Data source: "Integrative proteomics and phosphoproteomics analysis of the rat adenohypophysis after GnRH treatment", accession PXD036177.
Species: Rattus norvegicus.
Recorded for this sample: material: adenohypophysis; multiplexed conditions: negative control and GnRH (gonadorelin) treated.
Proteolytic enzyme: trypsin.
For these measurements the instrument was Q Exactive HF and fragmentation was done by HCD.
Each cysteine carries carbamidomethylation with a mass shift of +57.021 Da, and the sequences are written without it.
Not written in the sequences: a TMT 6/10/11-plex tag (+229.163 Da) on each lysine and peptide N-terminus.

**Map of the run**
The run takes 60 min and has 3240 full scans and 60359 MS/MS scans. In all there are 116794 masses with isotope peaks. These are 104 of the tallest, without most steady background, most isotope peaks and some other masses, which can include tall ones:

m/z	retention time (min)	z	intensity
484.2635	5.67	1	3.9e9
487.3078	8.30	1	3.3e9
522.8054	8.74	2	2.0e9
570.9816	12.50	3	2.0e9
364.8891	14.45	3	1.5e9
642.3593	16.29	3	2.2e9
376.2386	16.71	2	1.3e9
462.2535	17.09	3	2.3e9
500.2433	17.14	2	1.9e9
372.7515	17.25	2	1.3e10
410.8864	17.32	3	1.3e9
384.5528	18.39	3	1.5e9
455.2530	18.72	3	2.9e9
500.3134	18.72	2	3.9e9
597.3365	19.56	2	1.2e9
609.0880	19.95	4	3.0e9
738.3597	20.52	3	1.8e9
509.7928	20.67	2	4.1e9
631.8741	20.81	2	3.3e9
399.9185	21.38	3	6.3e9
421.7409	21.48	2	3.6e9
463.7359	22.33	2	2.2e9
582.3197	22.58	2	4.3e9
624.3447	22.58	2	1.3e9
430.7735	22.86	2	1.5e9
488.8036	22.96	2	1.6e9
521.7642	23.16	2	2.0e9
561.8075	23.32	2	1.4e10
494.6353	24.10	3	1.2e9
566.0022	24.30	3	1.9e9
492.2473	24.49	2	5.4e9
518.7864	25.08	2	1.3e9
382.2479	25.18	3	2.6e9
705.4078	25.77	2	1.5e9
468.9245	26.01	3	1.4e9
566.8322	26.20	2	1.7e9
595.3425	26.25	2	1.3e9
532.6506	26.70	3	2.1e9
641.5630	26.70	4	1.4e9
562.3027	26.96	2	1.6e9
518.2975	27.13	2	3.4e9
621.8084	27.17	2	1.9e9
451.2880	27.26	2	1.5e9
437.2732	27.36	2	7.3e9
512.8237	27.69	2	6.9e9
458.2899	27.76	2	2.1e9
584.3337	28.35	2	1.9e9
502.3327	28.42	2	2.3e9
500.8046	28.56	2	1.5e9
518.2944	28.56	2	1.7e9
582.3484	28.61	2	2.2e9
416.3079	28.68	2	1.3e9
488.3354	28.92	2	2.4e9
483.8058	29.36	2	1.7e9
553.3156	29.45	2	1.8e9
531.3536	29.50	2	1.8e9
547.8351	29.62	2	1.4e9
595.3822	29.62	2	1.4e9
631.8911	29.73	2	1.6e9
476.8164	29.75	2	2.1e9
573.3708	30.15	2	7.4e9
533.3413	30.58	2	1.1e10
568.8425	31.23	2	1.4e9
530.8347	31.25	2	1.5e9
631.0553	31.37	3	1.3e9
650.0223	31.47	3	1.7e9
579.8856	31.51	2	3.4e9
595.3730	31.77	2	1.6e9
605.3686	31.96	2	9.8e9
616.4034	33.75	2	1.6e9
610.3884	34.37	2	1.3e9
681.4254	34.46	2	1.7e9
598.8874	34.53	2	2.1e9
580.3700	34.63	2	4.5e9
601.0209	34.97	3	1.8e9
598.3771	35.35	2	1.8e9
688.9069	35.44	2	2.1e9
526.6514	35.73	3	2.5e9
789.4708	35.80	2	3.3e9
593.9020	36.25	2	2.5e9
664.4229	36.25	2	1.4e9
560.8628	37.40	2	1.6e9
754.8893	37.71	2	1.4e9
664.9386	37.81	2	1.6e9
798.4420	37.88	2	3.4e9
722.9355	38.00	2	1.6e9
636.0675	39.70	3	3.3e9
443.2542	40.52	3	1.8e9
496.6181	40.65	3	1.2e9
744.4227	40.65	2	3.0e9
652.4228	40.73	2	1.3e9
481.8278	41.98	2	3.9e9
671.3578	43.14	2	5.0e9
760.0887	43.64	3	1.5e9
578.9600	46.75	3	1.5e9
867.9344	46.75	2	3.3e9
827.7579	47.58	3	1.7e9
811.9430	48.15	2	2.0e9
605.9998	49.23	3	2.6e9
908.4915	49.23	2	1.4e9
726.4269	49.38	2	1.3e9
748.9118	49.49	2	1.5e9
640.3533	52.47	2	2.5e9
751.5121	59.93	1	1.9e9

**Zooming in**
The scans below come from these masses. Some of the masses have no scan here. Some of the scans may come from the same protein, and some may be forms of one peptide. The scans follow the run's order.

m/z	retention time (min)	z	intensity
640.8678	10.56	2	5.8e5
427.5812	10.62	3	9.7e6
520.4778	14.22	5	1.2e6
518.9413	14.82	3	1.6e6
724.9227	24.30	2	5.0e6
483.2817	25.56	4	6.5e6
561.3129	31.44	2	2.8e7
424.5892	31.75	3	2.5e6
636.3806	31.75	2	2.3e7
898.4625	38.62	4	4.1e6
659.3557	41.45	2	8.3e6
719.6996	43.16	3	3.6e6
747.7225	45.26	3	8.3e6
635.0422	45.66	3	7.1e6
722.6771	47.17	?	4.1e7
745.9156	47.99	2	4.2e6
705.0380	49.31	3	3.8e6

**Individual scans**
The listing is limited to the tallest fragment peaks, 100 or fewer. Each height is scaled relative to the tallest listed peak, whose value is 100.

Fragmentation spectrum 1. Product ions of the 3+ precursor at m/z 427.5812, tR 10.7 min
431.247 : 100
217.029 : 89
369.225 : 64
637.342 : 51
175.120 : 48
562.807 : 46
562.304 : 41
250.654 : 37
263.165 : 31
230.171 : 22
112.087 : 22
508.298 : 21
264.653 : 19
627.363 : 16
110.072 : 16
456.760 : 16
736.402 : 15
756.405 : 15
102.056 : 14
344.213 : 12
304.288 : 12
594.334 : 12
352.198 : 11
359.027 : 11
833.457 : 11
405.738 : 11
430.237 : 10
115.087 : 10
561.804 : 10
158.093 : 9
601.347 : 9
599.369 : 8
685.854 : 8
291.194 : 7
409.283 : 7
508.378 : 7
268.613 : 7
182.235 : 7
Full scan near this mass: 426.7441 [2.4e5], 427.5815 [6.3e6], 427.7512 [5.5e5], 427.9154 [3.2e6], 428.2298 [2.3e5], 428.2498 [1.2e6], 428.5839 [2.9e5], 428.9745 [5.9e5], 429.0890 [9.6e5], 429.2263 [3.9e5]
Putative IDs:
1. NSPVERPPR - 0.99
From: Ubiquitin carboxyl-terminal hydrolase 19 (Usp19, Q6J1Y9)
Annotated peaks: imm. E = 102.056; imm. R-NH3 = 112.087; y1-NH3 = 158.093; y1 = 175.120; tag ion = 230.171; y4++ = 263.165; b1 = 344.213; y3-NH3 = 352.198; y3 = 369.225; b2 = 431.247; b6++ = 456.760; y4-NH3 = 508.298; a4 = 599.369; b4 = 627.363; y5-NH3 = 637.342; y6-NH3 = 736.402; b5 = 756.405; y7-NH3 = 833.457

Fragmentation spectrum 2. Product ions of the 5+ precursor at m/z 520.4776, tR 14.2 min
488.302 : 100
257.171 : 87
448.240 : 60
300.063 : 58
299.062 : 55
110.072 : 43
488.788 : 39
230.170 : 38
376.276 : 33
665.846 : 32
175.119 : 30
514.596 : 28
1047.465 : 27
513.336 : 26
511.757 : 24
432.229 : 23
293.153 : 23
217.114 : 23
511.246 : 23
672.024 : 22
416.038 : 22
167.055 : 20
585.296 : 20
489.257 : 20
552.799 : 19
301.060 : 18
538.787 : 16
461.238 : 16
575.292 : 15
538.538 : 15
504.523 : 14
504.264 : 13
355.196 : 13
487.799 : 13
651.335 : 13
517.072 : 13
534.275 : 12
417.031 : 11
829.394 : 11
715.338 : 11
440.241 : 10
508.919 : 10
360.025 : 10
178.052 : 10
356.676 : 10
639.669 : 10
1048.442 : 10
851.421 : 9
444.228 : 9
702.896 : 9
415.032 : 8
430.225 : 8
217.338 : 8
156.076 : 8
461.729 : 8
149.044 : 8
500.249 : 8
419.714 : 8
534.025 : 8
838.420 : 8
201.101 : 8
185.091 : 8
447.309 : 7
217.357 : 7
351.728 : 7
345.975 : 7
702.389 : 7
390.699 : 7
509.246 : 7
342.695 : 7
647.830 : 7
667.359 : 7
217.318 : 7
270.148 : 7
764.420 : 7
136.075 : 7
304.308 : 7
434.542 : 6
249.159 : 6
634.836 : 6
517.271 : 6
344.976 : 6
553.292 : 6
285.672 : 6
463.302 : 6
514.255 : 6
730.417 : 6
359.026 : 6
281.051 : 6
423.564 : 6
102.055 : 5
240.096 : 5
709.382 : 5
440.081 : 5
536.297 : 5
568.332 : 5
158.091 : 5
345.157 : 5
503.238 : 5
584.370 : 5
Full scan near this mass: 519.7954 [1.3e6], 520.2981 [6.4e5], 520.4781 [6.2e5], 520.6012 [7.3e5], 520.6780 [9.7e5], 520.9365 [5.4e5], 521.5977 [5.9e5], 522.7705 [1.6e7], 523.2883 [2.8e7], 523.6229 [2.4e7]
Putative IDs:
1. W[Dioxidation]HPDKNPENKEEAER - 0.30
From: DnaJ homolog subfamily B member 6 (Dnajb6, Q6AYU3), if the peptide is right
Annotated peaks: imm. E = 102.055; imm. H = 110.072; y1-NH3 = 158.091; y1 = 175.119; tag ion = 230.170; b2++ = 293.153; b6+++ = 423.564; y9+++ = 444.228; b1 = 448.240; prec-NH3^5 = 517.072; prec-NH3^5 isotope = 517.271; y7++ = 552.799; b2 = 585.296; b6++ = 634.836; y12+++ = 639.669; y9++ = 665.846; y13+++ = 672.024

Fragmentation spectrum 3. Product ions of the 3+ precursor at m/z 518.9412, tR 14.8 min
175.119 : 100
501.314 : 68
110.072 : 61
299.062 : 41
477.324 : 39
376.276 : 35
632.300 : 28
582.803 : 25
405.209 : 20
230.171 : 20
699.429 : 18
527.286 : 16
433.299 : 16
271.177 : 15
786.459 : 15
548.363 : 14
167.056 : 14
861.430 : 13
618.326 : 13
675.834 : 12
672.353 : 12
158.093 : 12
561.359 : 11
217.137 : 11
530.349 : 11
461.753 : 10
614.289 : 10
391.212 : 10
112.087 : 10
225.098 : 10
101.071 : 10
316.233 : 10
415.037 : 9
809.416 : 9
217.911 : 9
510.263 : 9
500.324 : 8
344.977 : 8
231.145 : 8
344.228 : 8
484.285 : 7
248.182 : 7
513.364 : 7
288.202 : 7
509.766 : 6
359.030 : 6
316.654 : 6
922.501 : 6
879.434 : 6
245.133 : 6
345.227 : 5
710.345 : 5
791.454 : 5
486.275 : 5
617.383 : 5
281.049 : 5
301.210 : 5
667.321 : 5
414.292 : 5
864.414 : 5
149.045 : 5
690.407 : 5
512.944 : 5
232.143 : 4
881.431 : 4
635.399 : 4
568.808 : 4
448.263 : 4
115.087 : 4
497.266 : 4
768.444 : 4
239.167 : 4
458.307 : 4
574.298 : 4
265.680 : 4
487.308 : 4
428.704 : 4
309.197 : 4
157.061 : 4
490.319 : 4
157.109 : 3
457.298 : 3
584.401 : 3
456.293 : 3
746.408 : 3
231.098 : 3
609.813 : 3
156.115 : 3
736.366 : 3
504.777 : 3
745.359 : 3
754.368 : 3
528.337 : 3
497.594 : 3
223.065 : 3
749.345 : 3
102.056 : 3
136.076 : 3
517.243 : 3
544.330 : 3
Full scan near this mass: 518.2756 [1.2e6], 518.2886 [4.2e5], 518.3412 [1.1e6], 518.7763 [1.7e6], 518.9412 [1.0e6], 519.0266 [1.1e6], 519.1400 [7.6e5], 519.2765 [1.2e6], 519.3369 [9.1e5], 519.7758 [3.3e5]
Putative IDs: unassigned

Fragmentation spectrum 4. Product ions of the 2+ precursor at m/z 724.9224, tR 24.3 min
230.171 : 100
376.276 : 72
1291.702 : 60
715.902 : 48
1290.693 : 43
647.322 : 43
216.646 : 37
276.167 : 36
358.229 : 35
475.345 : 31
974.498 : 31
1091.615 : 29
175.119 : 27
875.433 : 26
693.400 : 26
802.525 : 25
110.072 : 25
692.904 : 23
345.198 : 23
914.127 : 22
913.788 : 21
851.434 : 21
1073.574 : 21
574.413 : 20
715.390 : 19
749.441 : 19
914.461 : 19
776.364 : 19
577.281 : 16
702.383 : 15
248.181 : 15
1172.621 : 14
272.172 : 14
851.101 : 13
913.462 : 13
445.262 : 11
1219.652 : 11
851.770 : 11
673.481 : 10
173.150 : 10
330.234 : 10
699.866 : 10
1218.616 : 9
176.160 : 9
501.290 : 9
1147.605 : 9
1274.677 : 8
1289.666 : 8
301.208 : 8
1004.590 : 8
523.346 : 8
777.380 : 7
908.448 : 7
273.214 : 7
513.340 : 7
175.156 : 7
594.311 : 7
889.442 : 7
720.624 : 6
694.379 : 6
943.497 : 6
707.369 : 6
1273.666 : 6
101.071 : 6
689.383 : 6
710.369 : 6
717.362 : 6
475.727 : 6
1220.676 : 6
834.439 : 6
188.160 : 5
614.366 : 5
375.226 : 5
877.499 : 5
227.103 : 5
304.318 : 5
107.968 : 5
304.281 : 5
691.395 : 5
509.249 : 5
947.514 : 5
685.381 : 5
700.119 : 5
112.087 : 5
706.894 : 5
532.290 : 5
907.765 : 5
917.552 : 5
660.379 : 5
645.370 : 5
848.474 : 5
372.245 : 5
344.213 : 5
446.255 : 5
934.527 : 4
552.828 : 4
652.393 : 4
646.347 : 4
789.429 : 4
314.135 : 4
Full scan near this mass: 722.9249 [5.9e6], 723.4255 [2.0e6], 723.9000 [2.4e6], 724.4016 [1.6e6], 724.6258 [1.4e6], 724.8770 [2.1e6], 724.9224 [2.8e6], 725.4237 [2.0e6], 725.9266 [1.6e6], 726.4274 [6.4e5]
Putative IDs:
1. QSSDEVVVK - 0.99
From: a variant or close relative of Ubiquitin carboxyl-terminal hydrolase 19 (Usp19, Q6J1Y9)
Annotated peaks: imm. Q = 101.071; tag ion = 230.171; a1 = 330.234; b1 = 358.229; y1 = 376.276; b2 = 445.262; y2 = 475.345; b3 = 532.290; y3 = 574.413; b4 = 647.322; y4 = 673.481; b5 = 776.364; y5 = 802.525; b6 = 875.433; y6 = 917.552; b7 = 974.498; y7 = 1004.590; b8 = 1073.574; y8 = 1091.615

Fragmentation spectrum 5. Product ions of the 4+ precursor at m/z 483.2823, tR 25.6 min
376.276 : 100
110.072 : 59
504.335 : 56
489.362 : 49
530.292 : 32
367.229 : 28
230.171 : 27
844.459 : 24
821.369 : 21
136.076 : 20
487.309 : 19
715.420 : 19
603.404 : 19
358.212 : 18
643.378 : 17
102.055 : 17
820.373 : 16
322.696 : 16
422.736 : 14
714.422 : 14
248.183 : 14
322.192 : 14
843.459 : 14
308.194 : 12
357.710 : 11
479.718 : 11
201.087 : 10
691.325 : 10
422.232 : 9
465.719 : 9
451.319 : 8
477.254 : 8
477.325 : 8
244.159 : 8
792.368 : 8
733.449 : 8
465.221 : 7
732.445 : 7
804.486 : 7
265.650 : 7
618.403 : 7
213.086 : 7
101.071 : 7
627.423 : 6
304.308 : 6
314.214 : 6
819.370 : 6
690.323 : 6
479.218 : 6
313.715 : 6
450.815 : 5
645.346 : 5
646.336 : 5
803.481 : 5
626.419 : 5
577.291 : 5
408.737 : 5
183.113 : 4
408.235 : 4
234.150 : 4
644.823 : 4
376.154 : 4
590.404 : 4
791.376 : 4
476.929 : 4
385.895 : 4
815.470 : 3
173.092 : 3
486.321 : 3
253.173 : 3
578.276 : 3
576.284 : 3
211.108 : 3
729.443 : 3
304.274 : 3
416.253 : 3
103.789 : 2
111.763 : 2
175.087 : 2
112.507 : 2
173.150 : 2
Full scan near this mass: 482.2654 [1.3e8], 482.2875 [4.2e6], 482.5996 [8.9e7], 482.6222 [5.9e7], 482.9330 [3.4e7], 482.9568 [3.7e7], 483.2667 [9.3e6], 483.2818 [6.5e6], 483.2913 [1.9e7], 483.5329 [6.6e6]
Putative IDs:
1. WGGLEAPATRVGGAK at M+2 - 0.45
From: Ubiquitin carboxyl-terminal hydrolase 19 (Usp19, Q6J1Y9), if the peptide is right
Annotated peaks: imm. E = 102.055; tag ion = 230.171; y3-NH3++ = 244.159; y1 = 376.276; b1 = 416.253; y3-H2O = 486.321; y3-NH3 = 487.309; y3 = 504.335; b3 = 530.292; b4 = 643.378; b6 = 843.459; b6 isotope = 844.459

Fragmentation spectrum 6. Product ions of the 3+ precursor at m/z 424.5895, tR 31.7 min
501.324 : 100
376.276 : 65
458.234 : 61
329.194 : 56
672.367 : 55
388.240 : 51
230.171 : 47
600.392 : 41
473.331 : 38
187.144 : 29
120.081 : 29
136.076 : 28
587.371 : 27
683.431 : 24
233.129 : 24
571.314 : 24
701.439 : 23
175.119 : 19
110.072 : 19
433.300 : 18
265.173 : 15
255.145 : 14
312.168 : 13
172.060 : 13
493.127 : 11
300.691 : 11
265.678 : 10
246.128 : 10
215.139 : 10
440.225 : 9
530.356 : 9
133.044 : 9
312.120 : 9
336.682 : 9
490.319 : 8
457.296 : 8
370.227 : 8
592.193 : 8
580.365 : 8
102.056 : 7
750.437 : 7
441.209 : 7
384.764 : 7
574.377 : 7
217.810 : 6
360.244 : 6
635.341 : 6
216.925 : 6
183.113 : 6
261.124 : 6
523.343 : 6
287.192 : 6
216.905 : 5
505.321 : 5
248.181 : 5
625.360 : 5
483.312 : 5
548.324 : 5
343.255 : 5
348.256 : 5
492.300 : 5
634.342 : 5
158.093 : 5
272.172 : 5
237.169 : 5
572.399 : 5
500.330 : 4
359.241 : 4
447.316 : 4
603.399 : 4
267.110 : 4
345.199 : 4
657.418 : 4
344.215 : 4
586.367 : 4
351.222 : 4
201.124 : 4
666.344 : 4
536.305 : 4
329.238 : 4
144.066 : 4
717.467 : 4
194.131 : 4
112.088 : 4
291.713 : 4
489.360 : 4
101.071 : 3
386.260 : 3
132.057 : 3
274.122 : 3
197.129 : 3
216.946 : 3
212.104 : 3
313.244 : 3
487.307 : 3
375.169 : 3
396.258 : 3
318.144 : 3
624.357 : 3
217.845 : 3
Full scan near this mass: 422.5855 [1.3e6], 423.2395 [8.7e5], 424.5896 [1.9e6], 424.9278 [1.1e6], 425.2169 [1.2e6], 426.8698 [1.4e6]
Putative IDs:
1. GTIVTIEGPR - 0.99
From: S-methyl-5'-thioadenosine phosphorylase (Mtap, A0A0G2K583)
Annotated peaks: imm. E = 102.056; imm. R-NH3 = 112.088; y1-NH3 = 158.093; y1 = 175.119; internal-VT-H2O = 183.113; internal-TI-CO = 187.144; internal-TI-H2O = 197.129; internal-VT = 201.124; internal-TI = 215.139; tag ion = 230.171; y2-NH3 = 255.145; y2 = 272.172; b1 = 287.192; y3-NH3 = 312.168; y3 = 329.194; y6++ = 336.682; a2 = 360.244; b2-H2O = 370.227; b2 = 388.240; y4-H2O = 440.225; y4-NH3 = 441.209; y4 = 458.234; a3 = 473.331; b3-H2O = 483.312; b3 = 501.324; y5 = 571.314; a4 = 572.399; b4 = 600.392; y6 = 672.367; b5-H2O = 683.431; b5 = 701.439

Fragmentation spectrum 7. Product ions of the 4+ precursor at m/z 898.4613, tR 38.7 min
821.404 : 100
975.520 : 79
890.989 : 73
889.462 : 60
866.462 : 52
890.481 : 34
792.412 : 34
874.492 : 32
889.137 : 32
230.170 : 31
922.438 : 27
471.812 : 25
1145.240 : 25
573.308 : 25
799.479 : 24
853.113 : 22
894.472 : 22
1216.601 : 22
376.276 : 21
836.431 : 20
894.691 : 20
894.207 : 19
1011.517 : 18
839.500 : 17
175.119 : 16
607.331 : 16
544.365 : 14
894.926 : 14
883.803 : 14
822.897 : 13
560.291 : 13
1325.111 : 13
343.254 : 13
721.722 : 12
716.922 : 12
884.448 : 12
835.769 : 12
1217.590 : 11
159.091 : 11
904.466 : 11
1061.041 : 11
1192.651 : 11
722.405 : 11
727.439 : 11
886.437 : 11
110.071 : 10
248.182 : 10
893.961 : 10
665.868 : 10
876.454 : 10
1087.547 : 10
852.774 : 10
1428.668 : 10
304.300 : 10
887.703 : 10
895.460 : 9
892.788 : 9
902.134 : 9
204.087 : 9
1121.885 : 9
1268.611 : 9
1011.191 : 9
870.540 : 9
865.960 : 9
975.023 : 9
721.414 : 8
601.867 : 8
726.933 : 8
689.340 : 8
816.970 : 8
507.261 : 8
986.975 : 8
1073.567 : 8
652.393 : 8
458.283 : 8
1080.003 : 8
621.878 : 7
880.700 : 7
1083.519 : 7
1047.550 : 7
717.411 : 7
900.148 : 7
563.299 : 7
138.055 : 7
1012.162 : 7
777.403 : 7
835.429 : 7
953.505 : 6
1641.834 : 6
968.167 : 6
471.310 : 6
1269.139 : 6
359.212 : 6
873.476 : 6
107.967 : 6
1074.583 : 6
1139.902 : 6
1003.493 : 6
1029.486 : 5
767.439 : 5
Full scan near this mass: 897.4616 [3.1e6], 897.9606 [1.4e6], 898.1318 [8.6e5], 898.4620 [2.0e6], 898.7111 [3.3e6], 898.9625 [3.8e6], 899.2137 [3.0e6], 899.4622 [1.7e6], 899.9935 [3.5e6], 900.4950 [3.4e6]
Putative IDs:
1. IQNKPYTETVDSDGRPDEVVAEEAWQR - 0.99
From: Ubiquitin carboxyl-terminal hydrolase 19 (Usp19, Q6J1Y9)
Annotated peaks: imm. W = 159.091; y1 = 175.119; tag ion = 230.170; b1 = 343.254; b2 = 471.310; b4++ = 471.812; y4 = 560.291; b6++ = 601.867; b7++ = 652.393; y5 = 689.340; b8++ = 716.922; b15+++ = 721.722; b9++ = 767.439; b17+++ = 792.412; b10++ = 816.970; y14++ = 821.404; b18+++ = 835.429; b18+++ isotope = 835.769; b11-NH3++ = 865.960; b11++ = 874.492; prec-H2O++++ = 893.961; prec-NH3++++ = 894.207; y16++ = 922.438; b22+++ = 968.167; b13++ = 975.520; b23+++ = 1011.191; b23+++ isotope = 1011.517; y18++ = 1029.486; b15-NH3++ = 1073.567; y19++ = 1080.003; y26+++ = 1083.519; y9 = 1087.547; y10 = 1216.601; y23++ = 1325.111; y12 = 1428.668

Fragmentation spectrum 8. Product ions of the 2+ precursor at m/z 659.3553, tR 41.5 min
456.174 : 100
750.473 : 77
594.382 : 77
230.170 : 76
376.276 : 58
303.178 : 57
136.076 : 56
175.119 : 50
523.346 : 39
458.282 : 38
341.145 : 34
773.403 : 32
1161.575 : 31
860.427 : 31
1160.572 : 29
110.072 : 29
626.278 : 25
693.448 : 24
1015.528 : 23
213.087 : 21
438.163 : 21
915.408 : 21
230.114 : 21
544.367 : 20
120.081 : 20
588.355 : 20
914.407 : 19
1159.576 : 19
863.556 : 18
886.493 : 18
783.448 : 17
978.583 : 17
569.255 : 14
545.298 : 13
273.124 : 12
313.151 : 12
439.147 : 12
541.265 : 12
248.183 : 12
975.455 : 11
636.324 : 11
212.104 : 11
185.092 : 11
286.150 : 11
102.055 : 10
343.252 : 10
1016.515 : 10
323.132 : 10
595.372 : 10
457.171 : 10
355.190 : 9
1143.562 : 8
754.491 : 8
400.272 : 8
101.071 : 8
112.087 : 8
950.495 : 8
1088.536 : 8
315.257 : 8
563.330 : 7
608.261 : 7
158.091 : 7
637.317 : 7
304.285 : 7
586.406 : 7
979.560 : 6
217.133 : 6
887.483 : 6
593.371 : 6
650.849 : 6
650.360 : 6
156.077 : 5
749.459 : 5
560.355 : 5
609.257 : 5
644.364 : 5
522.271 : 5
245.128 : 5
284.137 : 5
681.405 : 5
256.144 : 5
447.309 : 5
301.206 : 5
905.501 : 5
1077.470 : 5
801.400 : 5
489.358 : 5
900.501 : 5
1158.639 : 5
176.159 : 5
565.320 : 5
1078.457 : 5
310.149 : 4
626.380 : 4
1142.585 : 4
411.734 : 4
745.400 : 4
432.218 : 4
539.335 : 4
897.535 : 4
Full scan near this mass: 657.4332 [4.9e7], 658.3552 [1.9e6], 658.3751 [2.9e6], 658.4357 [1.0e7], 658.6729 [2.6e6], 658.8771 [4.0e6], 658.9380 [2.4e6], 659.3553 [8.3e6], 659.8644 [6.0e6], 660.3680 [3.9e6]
Putative IDs:
1. LDWELEQR - 0.99
From: THO complex subunit 5 homolog (Thoc5, Q68FX7)
Annotated peaks: imm. Q = 101.071; imm. E = 102.055; imm. R-NH3 = 112.087; y1-NH3 = 158.091; y1 = 175.119; tag ion = 230.170; y2-NH3 = 286.150; y2 = 303.178; a1 = 315.257; b1 = 343.252; y3 = 432.218; b2 = 458.282; y4 = 545.298; b3 = 644.364; prec-NH3++ = 650.849; b4 = 773.403; y6 = 860.427; b5 = 886.493; y7 = 975.455; b6 = 1015.528

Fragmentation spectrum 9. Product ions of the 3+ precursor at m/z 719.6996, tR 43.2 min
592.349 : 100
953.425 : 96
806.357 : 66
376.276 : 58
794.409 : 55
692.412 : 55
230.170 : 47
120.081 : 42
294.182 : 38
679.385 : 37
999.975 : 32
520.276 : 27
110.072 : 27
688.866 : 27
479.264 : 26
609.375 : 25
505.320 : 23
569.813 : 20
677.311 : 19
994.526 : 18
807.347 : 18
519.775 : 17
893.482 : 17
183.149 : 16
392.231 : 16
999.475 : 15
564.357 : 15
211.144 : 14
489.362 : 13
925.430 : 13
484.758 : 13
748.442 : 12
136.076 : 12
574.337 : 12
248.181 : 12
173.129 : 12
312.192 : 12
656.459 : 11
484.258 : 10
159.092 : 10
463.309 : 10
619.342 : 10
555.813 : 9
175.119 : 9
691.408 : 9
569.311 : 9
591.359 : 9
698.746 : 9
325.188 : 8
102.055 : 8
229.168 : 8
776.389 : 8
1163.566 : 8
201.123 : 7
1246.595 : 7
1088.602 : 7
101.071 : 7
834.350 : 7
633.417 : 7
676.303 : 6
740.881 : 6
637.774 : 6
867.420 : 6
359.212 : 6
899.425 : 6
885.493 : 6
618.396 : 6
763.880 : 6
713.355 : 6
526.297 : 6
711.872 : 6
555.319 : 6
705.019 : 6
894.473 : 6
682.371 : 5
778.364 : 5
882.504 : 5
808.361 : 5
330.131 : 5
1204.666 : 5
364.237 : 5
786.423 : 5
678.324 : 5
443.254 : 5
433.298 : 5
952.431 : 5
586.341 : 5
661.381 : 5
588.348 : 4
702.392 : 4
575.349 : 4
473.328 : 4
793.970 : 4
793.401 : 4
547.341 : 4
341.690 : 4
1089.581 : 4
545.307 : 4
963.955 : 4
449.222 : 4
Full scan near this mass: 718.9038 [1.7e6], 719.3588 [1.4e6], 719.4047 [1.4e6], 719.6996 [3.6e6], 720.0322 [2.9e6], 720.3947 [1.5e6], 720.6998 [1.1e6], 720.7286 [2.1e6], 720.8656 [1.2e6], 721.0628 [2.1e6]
Putative IDs:
1. TCADEFPLTVDSSEK - 0.99
From: Metalloreductase STEAP4 (Steap4, Q4V8K1)
Annotated peaks: imm. E = 102.055; imm. F = 120.081; internal-TV-CO = 173.129; internal-PL-CO = 183.149; internal-TV = 201.123; internal-PL = 211.144; tag ion = 230.170; internal-PLT-H2O = 294.182; internal-PLT = 312.192; y1 = 376.276; y2 = 505.320; y8-H2O++ = 545.307; y3-H2O = 574.337; y3 = 592.349; b4 = 677.311; y4 = 679.385; a5 = 778.364; y5 = 794.409; b5 = 806.357; y6 = 893.482; a6 = 925.430; b6 = 953.425; y7 = 994.526; b8 = 1163.566; y9 = 1204.666; b9-H2O = 1246.595

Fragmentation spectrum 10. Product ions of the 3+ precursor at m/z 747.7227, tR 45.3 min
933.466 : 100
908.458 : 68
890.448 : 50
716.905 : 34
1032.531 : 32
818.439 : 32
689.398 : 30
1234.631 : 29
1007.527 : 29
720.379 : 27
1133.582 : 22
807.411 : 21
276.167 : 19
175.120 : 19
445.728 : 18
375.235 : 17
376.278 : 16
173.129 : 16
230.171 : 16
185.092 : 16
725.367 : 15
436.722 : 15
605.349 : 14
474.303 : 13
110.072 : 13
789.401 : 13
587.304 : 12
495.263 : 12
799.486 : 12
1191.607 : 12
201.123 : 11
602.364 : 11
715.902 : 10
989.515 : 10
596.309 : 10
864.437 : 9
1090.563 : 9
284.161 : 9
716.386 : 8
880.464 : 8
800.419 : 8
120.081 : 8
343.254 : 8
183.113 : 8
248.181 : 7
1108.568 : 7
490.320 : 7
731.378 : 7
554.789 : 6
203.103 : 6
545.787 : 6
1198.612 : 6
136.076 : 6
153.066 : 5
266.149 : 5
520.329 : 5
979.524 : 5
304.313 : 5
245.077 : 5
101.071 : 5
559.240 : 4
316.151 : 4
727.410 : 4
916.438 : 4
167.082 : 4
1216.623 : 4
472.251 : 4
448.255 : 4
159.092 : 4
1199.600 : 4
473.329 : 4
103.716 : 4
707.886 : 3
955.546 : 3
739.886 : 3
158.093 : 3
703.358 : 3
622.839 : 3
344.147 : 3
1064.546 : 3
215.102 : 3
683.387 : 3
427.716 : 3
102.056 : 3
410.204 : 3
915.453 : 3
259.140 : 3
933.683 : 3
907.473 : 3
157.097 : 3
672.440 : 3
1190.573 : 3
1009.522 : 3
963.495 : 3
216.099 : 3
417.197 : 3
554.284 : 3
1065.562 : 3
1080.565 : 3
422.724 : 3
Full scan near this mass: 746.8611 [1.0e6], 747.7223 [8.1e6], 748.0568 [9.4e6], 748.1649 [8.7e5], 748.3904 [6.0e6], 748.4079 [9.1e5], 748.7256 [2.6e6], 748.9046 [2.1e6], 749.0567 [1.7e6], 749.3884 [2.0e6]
Putative IDs:
1. LFDDSTVTTVDESQVVTR - 0.99
From: Ubiquitin carboxyl-terminal hydrolase 19 (Usp19, Q6J1Y9)
Annotated peaks: imm. Q = 101.071; imm. E = 102.056; imm. F = 120.081; y1-NH3 = 158.093; internal-TV-CO = 173.129; y1 = 175.120; internal-TV-H2O = 183.113; internal-TT-H2O = 185.092; internal-TV = 201.123; internal-TT = 203.103; internal-VD = 215.102; internal-SQ = 216.099; tag ion = 230.171; internal-DE = 245.077; y2-NH3 = 259.140; y2 = 276.167; internal-TVD = 316.151; b1 = 343.254; internal-VDE = 344.147; y3 = 375.235; internal-TTVD = 417.197; y4 = 474.303; b2 = 490.320; y5 = 602.364; b3 = 605.349; y6 = 689.398; b4 = 720.379; b5-H2O = 789.401; b5 = 807.411; y7 = 818.439; a6 = 880.464; b6-H2O = 890.448; b6 = 908.458; y8-H2O = 915.453; y8-NH3 = 916.438; y8 = 933.466; b7-H2O = 989.515; b7 = 1007.527; y9 = 1032.531; b8-H2O = 1090.563; b8 = 1108.568; y10 = 1133.582; b9-H2O = 1191.607; y11-H2O = 1216.623; y11 = 1234.631

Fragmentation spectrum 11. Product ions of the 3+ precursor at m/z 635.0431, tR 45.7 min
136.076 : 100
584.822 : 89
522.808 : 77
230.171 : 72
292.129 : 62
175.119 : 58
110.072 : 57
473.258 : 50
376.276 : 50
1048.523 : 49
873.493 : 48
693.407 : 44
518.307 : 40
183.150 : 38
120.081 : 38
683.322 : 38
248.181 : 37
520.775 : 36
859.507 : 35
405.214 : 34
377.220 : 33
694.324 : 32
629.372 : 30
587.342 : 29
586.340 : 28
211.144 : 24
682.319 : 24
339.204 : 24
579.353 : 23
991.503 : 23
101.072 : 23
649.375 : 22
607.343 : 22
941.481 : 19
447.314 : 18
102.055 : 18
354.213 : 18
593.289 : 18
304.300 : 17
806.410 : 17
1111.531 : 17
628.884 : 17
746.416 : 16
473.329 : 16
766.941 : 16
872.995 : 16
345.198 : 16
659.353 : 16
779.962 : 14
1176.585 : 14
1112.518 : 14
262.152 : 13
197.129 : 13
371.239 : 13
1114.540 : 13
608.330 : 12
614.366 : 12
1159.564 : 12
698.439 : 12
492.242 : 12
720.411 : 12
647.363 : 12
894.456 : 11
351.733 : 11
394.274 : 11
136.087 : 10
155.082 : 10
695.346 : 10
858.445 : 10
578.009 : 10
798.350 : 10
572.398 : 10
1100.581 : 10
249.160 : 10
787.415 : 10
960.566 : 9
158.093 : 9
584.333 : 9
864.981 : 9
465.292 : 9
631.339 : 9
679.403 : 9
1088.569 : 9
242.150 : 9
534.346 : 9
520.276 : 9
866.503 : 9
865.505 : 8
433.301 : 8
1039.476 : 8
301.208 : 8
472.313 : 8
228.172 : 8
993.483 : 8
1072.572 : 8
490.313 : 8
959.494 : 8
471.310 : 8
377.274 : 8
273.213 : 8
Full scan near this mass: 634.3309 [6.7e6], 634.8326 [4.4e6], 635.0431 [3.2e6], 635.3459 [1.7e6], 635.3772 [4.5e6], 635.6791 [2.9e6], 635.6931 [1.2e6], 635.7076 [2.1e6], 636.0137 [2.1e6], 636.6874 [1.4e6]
Putative IDs:
1. DKINDLVEFPVR - 0.99
From: Ubiquitin carboxyl-terminal hydrolase 19 (Usp19, Q6J1Y9)
Annotated peaks: imm. E = 102.055; imm. F = 120.081; y1-NH3 = 158.093; y1 = 175.119; tag ion = 230.171; b1 = 345.198; b2++ = 351.733; y3-NH3 = 354.213; y3 = 371.239; b4++ = 465.292; y4 = 518.307; b5++ = 522.808; b6++ = 579.353; b7++ = 628.884; prec-NH3+++ = 629.372; y5 = 647.363; b8++ = 693.407; y6 = 746.416; b9++ = 766.941; y11++ = 779.962; y7 = 859.507; y9 = 1088.569

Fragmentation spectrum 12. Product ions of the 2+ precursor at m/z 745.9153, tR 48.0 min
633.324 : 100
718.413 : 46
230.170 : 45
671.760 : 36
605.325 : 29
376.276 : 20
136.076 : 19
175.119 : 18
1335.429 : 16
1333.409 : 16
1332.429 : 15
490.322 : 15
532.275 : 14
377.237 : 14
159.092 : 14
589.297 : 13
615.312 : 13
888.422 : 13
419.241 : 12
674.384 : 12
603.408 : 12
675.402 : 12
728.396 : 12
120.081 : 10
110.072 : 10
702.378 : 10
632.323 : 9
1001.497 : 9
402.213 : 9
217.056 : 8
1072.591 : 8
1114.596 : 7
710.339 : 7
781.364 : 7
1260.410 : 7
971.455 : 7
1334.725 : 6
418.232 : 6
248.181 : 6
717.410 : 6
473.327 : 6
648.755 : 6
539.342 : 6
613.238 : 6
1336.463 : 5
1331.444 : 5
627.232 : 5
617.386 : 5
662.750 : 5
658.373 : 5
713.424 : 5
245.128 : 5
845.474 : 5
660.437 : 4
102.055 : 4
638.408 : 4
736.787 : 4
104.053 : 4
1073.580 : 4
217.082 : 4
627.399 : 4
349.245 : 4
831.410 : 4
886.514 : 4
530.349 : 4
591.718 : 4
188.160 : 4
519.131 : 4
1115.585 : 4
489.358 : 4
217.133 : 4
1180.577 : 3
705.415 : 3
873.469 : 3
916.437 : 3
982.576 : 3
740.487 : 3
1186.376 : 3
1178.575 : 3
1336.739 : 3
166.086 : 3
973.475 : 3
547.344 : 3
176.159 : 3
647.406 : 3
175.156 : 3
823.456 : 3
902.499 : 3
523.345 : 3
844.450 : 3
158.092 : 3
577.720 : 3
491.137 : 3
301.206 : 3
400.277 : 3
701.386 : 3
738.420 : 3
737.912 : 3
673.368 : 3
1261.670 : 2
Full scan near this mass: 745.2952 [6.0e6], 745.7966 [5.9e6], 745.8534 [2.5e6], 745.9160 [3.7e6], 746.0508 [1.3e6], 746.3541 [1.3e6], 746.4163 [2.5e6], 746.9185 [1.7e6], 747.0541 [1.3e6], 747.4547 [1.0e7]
Putative IDs:
1. FLIGPEGEPFR - 0.99
From: Glutathione peroxidase 2 (Gpx2, P83645)
Annotated peaks: imm. E = 102.055; imm. F = 120.081; y1-NH3 = 158.092; y1 = 175.119; tag ion = 230.170; a1 = 349.245; b1 = 377.237; y3-NH3 = 402.213; y3 = 419.241; b2 = 490.322; b3 = 603.408; b4 = 660.437; y7 = 831.410; b6 = 886.514; y8 = 888.422; y9 = 1001.497; b8 = 1072.591; y10 = 1114.596

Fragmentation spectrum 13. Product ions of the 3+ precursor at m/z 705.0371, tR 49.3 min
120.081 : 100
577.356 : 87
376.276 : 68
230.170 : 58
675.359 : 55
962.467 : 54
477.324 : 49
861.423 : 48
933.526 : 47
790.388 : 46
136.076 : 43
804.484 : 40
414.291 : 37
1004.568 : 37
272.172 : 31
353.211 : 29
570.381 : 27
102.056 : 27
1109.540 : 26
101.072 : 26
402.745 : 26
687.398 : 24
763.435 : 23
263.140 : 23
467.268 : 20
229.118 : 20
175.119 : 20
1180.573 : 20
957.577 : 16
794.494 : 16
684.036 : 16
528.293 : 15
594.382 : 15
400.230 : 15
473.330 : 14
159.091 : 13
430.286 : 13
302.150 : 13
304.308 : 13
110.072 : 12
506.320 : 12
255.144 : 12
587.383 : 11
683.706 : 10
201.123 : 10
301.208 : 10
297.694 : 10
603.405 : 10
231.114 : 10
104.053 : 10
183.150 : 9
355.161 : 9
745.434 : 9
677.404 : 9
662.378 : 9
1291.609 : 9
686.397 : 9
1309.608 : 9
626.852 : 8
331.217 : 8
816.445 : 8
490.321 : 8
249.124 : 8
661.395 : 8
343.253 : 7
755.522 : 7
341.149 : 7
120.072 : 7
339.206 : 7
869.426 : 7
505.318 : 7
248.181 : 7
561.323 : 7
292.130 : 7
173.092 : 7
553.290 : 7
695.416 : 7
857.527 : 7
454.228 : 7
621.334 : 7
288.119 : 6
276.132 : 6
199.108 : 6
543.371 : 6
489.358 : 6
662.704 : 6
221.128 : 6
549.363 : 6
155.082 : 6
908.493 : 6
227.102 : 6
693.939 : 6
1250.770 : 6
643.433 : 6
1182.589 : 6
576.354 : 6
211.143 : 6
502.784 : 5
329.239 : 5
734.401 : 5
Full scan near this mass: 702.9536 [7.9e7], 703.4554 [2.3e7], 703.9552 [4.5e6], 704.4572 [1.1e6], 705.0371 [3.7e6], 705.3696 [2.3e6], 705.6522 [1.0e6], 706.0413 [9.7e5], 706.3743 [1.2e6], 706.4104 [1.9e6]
Putative IDs:
1. ALYQVEAFTADFQQPR - 0.99
From: Serpin family A member 3M (Serpina3m, F1LR92)
Annotated peaks: imm. Q = 101.072; imm. E = 102.056; imm. F = 120.081; imm. Y = 136.076; internal-TA-H2O = 155.082; internal-TA = 173.092; y1 = 175.119; internal-VE-CO = 201.123; internal-FT-CO = 221.128; internal-VE = 229.118; tag ion = 230.170; internal-FT-H2O = 231.114; internal-FT = 249.124; y2-NH3 = 255.144; y2 = 272.172; internal-FQ = 276.132; internal-TAD = 288.119; internal-YQ = 292.130; b1 = 301.208; y3 = 400.230; b2 = 414.291; y4 = 528.293; a3 = 549.363; b3 = 577.356; y5 = 675.359; b4-H2O = 687.398; y6 = 790.388; b5 = 804.484; y7 = 861.423; b6 = 933.526; y8 = 962.467; b7 = 1004.568; y9 = 1109.540; y10 = 1180.573; y11-H2O = 1291.609; y11 = 1309.608

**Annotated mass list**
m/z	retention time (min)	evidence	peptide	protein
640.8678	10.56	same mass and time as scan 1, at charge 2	NSPVERPPR	Usp19
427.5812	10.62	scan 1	NSPVERPPR	Usp19
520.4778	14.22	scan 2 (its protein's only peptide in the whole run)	W[Dioxidation]HPDKNPENKEEAER (only a guess)	Dnajb6, if the peptide is right (rests on one peptide)
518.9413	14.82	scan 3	unlabelled	-
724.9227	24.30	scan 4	QSSDEVVVK	a variant or close relative of Usp19
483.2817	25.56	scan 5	WGGLEAPATRVGGAK at M+2 (only a guess)	Usp19, if the peptide is right
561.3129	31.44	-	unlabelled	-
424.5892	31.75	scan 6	GTIVTIEGPR	Mtap
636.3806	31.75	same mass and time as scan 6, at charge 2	GTIVTIEGPR	Mtap
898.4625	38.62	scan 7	IQNKPYTETVDSDGRPDEVVAEEAWQR	Usp19
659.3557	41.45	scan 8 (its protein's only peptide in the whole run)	LDWELEQR	Thoc5 (rests on one peptide)
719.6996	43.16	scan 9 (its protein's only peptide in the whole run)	TCADEFPLTVDSSEK	Steap4 (rests on one peptide)
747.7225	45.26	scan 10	LFDDSTVTTVDESQVVTR	Usp19
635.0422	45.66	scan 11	DKINDLVEFPVR	Usp19
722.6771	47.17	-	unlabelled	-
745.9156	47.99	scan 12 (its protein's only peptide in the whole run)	FLIGPEGEPFR	Gpx2 (rests on one peptide)
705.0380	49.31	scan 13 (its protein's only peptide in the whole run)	ALYQVEAFTADFQQPR	Serpina3m (rests on one peptide)

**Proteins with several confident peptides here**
- Scans 1, 4, 7, 10 and 11: 5 peptides of Ubiquitin carboxyl-terminal hydrolase 19 (Usp19, Q6J1Y9) or of its close relatives. Scan 5 may belong here too.